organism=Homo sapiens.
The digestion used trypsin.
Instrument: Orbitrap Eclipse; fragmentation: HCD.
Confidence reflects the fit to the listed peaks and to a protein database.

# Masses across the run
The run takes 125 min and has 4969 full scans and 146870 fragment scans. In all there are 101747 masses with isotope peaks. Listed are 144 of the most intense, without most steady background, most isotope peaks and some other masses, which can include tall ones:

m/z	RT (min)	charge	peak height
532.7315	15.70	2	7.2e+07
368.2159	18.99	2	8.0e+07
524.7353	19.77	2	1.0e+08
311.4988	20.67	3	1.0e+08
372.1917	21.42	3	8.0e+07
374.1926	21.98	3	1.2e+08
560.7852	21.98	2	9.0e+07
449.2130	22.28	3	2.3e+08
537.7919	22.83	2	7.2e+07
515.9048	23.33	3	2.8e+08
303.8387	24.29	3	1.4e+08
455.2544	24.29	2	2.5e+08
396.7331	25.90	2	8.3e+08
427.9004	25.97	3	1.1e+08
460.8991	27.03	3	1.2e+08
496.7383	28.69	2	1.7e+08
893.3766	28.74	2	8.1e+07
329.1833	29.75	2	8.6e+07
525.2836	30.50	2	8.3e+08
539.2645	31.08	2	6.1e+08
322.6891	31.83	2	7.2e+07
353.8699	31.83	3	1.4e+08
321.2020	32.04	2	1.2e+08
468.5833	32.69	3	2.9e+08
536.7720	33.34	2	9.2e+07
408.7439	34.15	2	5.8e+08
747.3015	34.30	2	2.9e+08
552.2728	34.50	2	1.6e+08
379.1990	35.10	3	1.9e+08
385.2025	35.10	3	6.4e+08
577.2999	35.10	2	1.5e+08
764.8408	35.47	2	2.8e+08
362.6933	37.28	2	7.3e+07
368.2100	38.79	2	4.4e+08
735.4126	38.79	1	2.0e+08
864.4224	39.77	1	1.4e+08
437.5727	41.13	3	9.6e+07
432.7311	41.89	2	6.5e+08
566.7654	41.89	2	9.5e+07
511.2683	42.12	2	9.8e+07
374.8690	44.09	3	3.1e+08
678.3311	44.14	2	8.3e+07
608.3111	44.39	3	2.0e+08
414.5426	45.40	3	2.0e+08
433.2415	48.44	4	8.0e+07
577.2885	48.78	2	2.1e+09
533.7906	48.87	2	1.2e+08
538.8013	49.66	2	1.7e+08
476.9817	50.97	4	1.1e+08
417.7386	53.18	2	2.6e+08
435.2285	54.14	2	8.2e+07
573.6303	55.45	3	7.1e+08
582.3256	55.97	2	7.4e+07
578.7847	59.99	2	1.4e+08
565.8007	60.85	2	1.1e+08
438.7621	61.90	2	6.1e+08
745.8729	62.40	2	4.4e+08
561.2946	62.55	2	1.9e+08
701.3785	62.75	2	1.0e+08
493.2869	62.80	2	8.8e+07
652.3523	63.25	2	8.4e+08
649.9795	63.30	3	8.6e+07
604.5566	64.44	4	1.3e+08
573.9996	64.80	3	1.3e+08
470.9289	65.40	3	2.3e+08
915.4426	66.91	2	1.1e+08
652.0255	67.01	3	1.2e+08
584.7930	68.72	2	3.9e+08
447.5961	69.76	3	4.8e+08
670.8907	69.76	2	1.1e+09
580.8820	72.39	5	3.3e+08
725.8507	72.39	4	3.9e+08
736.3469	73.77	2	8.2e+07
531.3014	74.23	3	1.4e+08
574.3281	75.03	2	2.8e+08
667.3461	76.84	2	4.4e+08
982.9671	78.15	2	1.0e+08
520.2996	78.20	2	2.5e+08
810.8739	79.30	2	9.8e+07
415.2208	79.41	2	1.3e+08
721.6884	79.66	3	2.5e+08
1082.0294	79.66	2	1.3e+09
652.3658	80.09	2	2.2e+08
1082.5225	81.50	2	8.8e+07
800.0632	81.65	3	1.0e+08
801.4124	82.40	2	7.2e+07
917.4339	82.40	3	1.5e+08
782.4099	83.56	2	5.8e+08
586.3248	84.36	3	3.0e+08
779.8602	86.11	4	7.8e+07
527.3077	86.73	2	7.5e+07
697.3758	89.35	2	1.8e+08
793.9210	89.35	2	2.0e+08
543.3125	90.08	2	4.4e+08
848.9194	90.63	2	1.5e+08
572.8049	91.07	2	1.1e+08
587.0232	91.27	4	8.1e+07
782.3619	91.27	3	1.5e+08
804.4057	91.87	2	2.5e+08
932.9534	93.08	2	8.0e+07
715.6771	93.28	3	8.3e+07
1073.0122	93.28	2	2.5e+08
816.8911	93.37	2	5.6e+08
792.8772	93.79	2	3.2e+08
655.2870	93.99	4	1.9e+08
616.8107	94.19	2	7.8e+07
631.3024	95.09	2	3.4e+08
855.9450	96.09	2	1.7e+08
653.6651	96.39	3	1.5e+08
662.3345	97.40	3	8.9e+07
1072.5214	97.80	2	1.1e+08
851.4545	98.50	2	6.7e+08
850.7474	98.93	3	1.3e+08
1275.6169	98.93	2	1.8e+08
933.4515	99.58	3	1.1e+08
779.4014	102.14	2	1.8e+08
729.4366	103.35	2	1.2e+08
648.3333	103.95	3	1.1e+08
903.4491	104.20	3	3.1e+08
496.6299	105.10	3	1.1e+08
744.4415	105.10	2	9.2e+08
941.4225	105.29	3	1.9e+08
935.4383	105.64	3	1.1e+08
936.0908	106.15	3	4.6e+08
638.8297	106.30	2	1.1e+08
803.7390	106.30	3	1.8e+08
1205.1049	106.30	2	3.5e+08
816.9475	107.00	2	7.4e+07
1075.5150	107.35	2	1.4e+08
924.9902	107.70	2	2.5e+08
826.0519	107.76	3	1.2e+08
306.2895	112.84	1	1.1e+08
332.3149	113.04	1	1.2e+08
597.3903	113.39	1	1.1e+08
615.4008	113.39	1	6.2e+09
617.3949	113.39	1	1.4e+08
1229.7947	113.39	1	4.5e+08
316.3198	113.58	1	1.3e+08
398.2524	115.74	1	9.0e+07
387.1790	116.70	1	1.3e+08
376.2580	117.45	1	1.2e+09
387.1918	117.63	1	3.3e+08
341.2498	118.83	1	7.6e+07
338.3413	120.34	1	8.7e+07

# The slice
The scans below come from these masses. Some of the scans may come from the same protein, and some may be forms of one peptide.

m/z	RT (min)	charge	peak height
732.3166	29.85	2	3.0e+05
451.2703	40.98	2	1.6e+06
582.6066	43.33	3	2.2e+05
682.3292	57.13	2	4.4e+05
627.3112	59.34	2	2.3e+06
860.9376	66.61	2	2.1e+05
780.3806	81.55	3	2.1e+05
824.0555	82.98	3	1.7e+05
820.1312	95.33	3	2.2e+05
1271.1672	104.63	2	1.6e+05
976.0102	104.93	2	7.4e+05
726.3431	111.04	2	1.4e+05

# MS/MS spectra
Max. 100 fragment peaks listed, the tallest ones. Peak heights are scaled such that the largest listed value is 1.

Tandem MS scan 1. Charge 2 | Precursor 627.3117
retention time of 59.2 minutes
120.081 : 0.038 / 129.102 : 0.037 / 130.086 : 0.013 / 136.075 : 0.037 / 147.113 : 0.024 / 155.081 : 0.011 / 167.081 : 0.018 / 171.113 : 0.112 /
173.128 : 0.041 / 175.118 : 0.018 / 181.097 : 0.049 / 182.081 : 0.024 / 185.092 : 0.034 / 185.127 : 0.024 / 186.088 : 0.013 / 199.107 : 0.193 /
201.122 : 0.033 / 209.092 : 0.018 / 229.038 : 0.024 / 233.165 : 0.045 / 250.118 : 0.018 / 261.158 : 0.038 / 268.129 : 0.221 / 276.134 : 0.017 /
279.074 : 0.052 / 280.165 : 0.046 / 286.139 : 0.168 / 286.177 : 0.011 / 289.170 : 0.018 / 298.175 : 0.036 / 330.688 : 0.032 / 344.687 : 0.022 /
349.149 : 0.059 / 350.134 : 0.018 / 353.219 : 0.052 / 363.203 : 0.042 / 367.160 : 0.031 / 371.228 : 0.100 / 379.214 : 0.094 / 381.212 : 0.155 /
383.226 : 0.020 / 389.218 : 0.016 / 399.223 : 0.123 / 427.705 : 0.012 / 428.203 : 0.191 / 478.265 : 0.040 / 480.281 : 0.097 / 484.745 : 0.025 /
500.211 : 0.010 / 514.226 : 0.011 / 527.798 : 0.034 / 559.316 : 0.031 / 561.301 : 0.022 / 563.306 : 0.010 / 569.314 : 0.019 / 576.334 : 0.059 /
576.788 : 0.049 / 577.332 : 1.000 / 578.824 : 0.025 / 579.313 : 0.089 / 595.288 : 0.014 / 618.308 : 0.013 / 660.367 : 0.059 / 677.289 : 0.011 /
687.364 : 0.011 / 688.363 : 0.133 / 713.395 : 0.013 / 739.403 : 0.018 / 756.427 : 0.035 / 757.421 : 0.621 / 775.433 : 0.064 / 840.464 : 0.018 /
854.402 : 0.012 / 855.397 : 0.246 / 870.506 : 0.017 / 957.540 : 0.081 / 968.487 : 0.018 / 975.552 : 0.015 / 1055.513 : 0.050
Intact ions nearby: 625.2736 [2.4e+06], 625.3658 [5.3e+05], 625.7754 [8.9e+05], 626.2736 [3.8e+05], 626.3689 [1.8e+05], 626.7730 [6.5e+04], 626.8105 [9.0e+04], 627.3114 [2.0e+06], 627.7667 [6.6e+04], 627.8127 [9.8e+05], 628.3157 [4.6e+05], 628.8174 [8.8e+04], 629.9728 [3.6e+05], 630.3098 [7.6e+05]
Suggested sequence: PTNYSNPVYAK
Confidence: 0.98
Could also be: none close
Protein: Low-density lipoprotein receptor-related protein 1B (LRP1B, Q9NZR2)
Peak annotations:
m/z 147.113: y1
m/z 381.212: y3
m/z 480.281: y4
m/z 577.332: y5
m/z 289.170: y5++
m/z 1055.513: y9
m/z 199.107: b2
m/z 677.289: b6
m/z 129.102: y1-H2O
m/z 130.086: y1-NH3
m/z 201.122: y2-NH3
m/z 363.203: y3-H2O
m/z 181.097: b2-H2O
m/z 855.397: b8-H2O
m/z 171.113: a2
m/z 618.308: p-H2O++
m/z 136.075: imm Y

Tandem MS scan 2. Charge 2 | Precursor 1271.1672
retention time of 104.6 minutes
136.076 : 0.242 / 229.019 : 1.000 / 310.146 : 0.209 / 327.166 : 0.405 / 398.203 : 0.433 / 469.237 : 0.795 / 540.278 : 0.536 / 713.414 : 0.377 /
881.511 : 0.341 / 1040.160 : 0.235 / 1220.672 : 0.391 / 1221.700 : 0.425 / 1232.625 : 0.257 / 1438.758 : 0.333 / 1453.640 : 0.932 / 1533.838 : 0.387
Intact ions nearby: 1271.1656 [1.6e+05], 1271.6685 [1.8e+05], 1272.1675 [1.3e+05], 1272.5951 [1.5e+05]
Suggested sequence: [Acetyl]-AAAAAAAVGGQQPSQPELPAPGLALDK
Confidence: 0.90
Could also be: none close
Protein: E3 ubiquitin-protein ligase UBR3 (UBR3, Q6ZT12)
Peak annotations:
m/z 713.414: y7
m/z 881.511: y9
m/z 1220.672: y12
m/z 327.166: b4
m/z 398.203: b5
m/z 469.237: b6
m/z 540.278: b7

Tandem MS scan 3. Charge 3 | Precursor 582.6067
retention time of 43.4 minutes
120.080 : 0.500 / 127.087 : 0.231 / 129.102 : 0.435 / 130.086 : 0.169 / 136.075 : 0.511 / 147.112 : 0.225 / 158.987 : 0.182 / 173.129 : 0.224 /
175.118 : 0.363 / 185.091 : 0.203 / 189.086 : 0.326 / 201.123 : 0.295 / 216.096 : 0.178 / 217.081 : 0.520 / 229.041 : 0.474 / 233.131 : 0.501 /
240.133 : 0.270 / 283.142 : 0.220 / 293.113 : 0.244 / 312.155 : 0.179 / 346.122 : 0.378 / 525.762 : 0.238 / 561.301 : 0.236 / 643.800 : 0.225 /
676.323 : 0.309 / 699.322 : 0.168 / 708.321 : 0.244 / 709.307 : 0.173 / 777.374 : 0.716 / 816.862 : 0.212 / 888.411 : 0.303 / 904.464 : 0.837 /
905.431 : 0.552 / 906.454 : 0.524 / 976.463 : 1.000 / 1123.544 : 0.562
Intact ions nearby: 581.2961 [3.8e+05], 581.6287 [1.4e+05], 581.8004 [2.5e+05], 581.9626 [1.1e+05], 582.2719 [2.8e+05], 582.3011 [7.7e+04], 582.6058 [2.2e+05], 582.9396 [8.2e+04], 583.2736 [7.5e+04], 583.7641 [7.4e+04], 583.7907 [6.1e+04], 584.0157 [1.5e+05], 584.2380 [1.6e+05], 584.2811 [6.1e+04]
Suggested sequence: ISEEYFAQTDEEKR selected as M+1
Confidence: 0.99
Could also be: none close
Protein: High affinity cAMP-specific and IBMX-insensitive 3',5'-cyclic phosphodiesterase 8B (PDE8B, O95263)
Peak annotations:
m/z 175.118: y1
m/z 561.301: y4
m/z 676.323: y5
m/z 777.374: y6
m/z 905.431: y7
m/z 976.463: y8
m/z 1123.544: y9
m/z 643.800: y10++
m/z 708.321: y11++
m/z 201.123: b2
m/z 888.411: y7-NH3
m/z 699.322: y11-H2O++
m/z 312.155: b3-H2O
m/z 173.129: a2
m/z 189.086: internal SE-CO
m/z 217.081: internal SE
m/z 293.113: internal EY
m/z 346.122: internal SEE
m/z 120.080: imm F
m/z 136.075: imm Y

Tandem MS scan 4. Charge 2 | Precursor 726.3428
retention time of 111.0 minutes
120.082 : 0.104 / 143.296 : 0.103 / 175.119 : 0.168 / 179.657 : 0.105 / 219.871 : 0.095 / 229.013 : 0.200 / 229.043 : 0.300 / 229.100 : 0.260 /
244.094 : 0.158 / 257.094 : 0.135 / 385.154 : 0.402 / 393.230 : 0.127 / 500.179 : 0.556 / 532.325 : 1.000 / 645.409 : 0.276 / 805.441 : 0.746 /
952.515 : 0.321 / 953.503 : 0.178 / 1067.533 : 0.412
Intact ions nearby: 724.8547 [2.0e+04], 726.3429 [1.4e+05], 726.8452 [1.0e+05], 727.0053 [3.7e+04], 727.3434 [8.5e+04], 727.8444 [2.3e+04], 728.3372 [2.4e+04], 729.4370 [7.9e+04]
Suggested sequence: C[Pyro-carbamidomethyl]LQDFC[Carbamidomethyl]LPFLR
Confidence: 0.75
Could also be: something unlisted 0.25
Protein: E3 ubiquitin-protein ligase UBR3 (UBR3, Q6ZT12), if the peptide is right
Peak annotations:
m/z 175.119: y1
m/z 532.325: y4
m/z 645.409: y5
m/z 805.441: y6
m/z 952.515: y7
m/z 1067.533: y8
m/z 257.094: b2
m/z 385.154: b3
m/z 500.179: b4
m/z 229.100: a2
m/z 244.094: internal QD
m/z 120.082: imm F

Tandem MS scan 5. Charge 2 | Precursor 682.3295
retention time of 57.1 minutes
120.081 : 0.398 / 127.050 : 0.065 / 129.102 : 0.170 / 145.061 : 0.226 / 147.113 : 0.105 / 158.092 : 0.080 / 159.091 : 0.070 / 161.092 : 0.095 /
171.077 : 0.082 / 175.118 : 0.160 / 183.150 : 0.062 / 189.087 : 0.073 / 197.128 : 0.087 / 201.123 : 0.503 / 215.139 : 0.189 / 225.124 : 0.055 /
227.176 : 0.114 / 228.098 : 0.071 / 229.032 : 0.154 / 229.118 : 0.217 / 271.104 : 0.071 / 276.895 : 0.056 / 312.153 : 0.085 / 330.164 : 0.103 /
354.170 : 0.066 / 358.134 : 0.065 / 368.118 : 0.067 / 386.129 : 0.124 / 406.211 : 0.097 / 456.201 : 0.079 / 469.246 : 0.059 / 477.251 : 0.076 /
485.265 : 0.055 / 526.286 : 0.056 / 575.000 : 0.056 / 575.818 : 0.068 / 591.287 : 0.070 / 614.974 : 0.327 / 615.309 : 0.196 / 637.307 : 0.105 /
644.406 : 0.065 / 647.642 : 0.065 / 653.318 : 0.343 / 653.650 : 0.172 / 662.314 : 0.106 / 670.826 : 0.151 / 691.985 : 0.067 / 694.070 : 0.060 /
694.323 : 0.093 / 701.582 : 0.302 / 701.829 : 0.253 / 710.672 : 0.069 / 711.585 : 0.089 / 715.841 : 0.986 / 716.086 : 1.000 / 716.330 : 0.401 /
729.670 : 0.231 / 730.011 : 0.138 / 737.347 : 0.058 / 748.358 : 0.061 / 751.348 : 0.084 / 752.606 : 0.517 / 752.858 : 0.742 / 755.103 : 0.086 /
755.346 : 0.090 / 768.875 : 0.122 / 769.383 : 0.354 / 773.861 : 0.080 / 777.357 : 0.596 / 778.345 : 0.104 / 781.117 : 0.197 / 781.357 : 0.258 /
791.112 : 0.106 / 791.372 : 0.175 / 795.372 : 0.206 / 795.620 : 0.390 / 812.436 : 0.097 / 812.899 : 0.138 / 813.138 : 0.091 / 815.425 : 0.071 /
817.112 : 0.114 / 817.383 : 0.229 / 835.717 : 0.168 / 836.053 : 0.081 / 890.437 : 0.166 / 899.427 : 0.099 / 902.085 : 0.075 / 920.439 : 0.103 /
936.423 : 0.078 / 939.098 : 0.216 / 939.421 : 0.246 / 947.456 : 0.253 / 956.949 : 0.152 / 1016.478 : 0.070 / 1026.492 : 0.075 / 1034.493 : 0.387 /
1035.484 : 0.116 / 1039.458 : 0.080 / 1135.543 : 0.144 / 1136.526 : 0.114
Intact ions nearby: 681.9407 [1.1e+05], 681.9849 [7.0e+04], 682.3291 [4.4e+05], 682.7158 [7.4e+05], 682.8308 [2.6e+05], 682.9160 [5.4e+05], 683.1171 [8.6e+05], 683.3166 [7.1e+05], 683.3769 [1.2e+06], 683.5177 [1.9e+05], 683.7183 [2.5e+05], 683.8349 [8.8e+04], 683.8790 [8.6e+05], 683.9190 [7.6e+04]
Suggested sequence: DLTSGLGENAC[Carbamidomethyl]VK
Confidence: 0.99
Could also be: none close
Protein: E3 ubiquitin-protein ligase UBR3 (UBR3, Q6ZT12)
Peak annotations:
m/z 147.113: y1
m/z 406.211: y3
m/z 477.251: y4
m/z 591.287: y5
m/z 777.357: y7
m/z 890.437: y8
m/z 947.456: y9
m/z 1034.493: y10
m/z 1135.543: y11
m/z 229.118: b2
m/z 330.164: b3
m/z 129.102: y1-H2O
m/z 1016.478: y10-H2O
m/z 312.153: b3-H2O
m/z 456.201: b5-H2O
m/z 755.346: b8-H2O
m/z 201.123: a2

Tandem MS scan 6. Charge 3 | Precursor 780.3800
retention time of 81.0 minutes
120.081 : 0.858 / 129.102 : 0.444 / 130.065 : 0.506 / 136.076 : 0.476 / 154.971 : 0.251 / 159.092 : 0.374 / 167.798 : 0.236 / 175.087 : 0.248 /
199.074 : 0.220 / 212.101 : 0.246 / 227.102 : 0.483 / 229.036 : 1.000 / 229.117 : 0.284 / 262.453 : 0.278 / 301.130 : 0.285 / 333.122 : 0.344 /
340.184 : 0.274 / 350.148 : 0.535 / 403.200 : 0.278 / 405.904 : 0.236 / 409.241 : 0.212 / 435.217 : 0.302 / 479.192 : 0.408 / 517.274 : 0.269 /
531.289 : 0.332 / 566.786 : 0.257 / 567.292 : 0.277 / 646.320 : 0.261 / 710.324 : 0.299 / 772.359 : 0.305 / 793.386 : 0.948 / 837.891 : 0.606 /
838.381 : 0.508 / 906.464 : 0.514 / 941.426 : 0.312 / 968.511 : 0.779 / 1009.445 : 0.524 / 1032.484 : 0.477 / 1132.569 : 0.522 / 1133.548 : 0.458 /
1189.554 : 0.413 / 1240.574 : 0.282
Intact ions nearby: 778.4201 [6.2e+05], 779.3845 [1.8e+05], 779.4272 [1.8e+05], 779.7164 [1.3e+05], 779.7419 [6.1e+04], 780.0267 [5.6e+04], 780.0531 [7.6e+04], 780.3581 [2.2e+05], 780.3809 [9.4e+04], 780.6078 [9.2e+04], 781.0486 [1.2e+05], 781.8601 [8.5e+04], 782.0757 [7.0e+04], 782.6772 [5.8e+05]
Suggested sequence: LADTLNHEDPTPEIFDDIQR
Confidence: 0.90
Could also be: none close
Protein: Sorting nexin-13 (SNX13, Q9Y5W8)
Peak annotations:
m/z 531.289: y4
m/z 646.320: y5
m/z 793.386: y6
m/z 906.464: y7
m/z 1132.569: y9
m/z 566.786: y9++
m/z 1009.445: b9
m/z 1189.554: b11-H2O
m/z 479.192: internal HEDP
m/z 120.081: imm F
m/z 567.292: y9++ isotope

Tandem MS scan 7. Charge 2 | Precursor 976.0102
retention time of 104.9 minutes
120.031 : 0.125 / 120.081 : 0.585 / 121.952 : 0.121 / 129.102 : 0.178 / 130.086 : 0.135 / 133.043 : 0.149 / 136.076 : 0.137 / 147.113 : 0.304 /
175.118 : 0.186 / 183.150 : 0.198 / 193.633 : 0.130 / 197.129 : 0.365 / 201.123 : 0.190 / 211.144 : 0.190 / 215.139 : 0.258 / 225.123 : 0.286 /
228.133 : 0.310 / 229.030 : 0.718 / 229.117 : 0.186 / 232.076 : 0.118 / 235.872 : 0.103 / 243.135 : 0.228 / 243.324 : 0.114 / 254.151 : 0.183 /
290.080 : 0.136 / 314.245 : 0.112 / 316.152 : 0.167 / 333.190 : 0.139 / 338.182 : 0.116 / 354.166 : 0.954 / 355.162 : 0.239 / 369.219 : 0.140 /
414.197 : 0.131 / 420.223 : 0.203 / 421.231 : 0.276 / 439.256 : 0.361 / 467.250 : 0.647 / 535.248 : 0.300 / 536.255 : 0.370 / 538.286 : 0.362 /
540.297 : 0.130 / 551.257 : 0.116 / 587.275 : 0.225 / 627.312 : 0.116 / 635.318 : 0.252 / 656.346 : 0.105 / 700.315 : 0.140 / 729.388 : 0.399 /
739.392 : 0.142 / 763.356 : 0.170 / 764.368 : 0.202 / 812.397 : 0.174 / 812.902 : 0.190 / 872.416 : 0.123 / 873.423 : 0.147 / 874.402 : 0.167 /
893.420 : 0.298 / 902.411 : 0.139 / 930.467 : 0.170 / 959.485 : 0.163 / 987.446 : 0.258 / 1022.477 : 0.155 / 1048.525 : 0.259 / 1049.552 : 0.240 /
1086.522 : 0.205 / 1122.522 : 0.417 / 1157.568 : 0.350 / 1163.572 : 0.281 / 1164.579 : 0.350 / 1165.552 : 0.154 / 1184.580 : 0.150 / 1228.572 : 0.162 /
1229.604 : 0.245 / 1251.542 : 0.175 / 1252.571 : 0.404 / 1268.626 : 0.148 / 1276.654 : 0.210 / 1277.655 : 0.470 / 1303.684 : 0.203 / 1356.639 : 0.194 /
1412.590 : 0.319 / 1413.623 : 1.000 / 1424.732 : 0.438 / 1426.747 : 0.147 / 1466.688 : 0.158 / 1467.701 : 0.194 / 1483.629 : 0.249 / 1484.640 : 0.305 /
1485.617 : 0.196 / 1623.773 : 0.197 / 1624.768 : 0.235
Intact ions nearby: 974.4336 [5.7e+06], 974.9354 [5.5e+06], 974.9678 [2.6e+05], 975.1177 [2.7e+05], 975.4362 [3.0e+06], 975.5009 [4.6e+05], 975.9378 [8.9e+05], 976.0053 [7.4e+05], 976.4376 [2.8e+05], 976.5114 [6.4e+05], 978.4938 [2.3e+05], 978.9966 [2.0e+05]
Suggested sequence: LTLPLGGAAAVDEYLEYR
Confidence: 0.90
Could also be: none close
Protein: Isoform 2 of Protein FAM221A (FAM221A, A4D161-2) (or a close relative)
Peak annotations:
m/z 175.118: y1
m/z 338.182: y2
m/z 872.416: y6
m/z 987.446: y7
m/z 1086.522: y8
m/z 1157.568: y9
m/z 1228.572: y10
m/z 1356.639: y12
m/z 1623.773: y15
m/z 812.397: y15++
m/z 215.139: b2
m/z 197.129: b2-H2O
m/z 136.076: imm Y
m/z 812.902: y15++ isotope
m/z 1624.768: y15 isotope

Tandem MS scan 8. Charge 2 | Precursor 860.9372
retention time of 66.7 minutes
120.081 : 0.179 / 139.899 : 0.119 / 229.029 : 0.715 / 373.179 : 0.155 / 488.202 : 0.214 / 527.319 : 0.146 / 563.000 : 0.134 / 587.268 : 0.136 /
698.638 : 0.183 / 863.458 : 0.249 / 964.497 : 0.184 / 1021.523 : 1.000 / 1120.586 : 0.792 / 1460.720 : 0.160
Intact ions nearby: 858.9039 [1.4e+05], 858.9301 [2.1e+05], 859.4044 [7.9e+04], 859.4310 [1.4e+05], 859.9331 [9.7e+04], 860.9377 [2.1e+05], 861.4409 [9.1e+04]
Suggested sequence: LDDSGIVGTSSQVSSLR
Confidence: 0.90
Could also be: none close
Protein: Isoform 2 of Protein FAM221A (FAM221A, A4D161-2)
Peak annotations:
m/z 863.458: y8
m/z 964.497: y9
m/z 1021.523: y10
m/z 1120.586: y11
m/z 488.202: b5

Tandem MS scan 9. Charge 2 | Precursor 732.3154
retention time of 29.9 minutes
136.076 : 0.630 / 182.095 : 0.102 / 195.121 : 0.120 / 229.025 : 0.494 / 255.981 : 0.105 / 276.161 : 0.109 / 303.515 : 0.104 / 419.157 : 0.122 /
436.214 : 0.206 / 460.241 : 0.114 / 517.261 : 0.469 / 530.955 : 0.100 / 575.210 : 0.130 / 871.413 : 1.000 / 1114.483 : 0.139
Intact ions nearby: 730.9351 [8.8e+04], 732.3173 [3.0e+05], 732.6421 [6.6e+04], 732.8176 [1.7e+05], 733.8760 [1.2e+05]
Suggested sequence: EGYNEPAADGPSEK
Confidence: 0.90
Could also be: none close
Protein: E3 ubiquitin-protein ligase UBR3 (UBR3, Q6ZT12)
Peak annotations:
m/z 460.241: y4
m/z 517.261: y5
m/z 871.413: y9
m/z 436.214: y9++
m/z 1114.483: y11
m/z 575.210: b5-H2O
m/z 136.076: imm Y

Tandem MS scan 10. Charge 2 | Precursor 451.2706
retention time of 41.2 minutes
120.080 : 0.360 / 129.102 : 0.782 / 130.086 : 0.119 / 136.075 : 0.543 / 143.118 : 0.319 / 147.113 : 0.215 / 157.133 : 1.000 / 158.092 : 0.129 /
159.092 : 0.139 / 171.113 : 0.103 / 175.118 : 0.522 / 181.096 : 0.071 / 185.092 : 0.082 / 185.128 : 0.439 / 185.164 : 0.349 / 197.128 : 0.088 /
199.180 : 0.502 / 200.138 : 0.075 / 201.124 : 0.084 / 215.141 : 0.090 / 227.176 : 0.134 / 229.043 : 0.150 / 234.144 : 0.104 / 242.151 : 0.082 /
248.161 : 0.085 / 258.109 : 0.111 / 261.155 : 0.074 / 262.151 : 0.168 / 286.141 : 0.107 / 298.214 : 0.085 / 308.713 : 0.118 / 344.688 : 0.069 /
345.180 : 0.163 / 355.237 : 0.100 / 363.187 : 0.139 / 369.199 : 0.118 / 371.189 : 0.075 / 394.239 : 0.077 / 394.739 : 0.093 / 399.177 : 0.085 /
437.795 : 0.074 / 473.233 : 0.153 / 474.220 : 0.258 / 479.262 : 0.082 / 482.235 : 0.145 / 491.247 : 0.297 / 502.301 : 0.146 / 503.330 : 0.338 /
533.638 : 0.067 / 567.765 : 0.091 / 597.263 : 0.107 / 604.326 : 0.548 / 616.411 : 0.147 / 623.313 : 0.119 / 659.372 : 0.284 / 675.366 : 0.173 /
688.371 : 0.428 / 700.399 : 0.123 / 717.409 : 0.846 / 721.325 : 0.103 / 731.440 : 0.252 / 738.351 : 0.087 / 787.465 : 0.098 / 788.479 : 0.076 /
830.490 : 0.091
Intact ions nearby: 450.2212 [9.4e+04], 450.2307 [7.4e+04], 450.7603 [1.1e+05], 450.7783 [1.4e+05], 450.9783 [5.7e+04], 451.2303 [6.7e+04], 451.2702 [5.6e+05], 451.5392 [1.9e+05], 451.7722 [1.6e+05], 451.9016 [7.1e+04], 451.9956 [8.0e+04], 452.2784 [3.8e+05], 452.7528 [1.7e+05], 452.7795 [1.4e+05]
Suggested sequence: ALLIQESK
Confidence: 0.99
Could also be: none close
Protein: E3 ubiquitin-protein ligase UBR3 (UBR3, Q6ZT12)
Peak annotations:
m/z 147.113: y1
m/z 234.144: y2
m/z 363.187: y3
m/z 491.247: y4
m/z 604.326: y5
m/z 717.409: y6
m/z 830.490: y7
m/z 185.128: b2
m/z 298.214: b3
m/z 129.102: y1-H2O
m/z 130.086: y1-NH3
m/z 345.180: y3-H2O
m/z 473.233: y4-H2O
m/z 474.220: y4-NH3
m/z 700.399: y6-NH3
m/z 157.133: a2
m/z 371.189: internal IQE

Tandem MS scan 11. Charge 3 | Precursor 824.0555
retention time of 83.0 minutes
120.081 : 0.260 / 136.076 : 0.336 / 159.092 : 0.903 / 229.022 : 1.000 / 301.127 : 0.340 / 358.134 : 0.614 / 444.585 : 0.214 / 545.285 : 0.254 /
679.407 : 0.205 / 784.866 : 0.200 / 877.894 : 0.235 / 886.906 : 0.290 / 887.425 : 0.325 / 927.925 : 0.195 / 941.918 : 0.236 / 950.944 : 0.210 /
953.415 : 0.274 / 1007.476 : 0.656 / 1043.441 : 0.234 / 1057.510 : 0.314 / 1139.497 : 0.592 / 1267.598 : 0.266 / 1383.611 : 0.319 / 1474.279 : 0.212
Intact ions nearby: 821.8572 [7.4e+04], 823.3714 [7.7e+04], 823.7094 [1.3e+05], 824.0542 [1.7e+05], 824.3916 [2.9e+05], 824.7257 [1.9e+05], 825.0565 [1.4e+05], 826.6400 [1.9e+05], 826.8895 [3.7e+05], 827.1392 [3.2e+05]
Suggested sequence: NDQVLQGFSVDKGEFTC[Carbamidomethyl]PLC[Carbamidomethyl]R
Confidence: 0.90
Could also be: none close
Protein: E3 ubiquitin-protein ligase UBR3 (UBR3, Q6ZT12)
Peak annotations:
m/z 545.285: y4
m/z 1139.497: y9
m/z 1267.598: y10
m/z 784.866: y13++
m/z 886.906: y15++
m/z 950.944: y16++
m/z 1007.476: y17++
m/z 358.134: b3
m/z 877.894: y15-H2O++
m/z 941.918: y16-H2O++
m/z 120.081: imm F

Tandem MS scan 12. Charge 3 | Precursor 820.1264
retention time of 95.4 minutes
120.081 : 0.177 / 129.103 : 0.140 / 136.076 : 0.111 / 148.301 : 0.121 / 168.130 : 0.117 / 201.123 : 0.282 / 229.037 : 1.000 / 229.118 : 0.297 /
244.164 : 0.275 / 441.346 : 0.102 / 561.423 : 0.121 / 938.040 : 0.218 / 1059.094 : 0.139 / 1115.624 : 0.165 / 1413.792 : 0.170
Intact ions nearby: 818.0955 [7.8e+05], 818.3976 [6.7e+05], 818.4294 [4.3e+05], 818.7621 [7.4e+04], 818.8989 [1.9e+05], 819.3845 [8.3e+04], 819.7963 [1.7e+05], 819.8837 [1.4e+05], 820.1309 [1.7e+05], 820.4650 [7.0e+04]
Suggested sequence: EVIELPVKHPELFEALGIAQ[Deamidated]PK
Confidence: 0.35
Could also be: EVIELPVKHPELFEALGIAQPK selected as M+1 0.10; something unlisted 0.55
Protein: 26S proteasome regulatory subunit 8 (PSMC5, P62195), if the peptide is right
Peak annotations, taking the likeliest candidate:
m/z 244.164: y2
m/z 938.040: y17++
m/z 1059.094: y19++
m/z 1115.624: y20++
m/z 229.118: b2
m/z 129.103: y1-H2O
m/z 201.123: a2
m/z 120.081: imm F

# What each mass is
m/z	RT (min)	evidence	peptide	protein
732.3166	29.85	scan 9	EGYNEPAADGPSEK	UBR3
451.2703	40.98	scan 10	ALLIQESK	UBR3
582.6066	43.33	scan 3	ISEEYFAQTDEEKR selected as M+1	PDE8B
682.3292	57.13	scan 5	DLTSGLGENAC[Carbamidomethyl]VK	UBR3
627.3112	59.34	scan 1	PTNYSNPVYAK	LRP1B
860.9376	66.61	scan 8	LDDSGIVGTSSQVSSLR	FAM221A
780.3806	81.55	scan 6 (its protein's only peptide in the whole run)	LADTLNHEDPTPEIFDDIQR	SNX13 (rests on one peptide)
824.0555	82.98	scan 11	NDQVLQGFSVDKGEFTC[Carbamidomethyl]PLC[Carbamidomethyl]R	UBR3
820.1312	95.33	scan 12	EVIELPVKHPELFEALGIAQ[Deamidated]PK (only a guess)	PSMC5, if the peptide is right
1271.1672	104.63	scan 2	[Acetyl]-AAAAAAAVGGQQPSQPELPAPGLALDK	UBR3
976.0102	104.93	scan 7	LTLPLGGAAAVDEYLEYR	FAM221A (or a close relative)
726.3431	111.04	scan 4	C[Pyro-carbamidomethyl]LQDFC[Carbamidomethyl]LPFLR (uncertain)	UBR3, if the peptide is right

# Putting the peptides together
- Scans 2, 5, 9, 10 and 11: 5 peptides of E3 ubiquitin-protein ligase UBR3 (UBR3, Q6ZT12). These scans cover residues 2-28, 223-236, 278-290, 1344-1364 and 1734-1741 of its 1888 residues. Scan 4 may belong here too.
- Scans 7 and 8: 2 peptides of Isoform 2 of Protein FAM221A (FAM221A, A4D161-2). These scans cover residues 4-21 and 207-223 of its 262 residues. 1 of the peptides could also come from a close relative.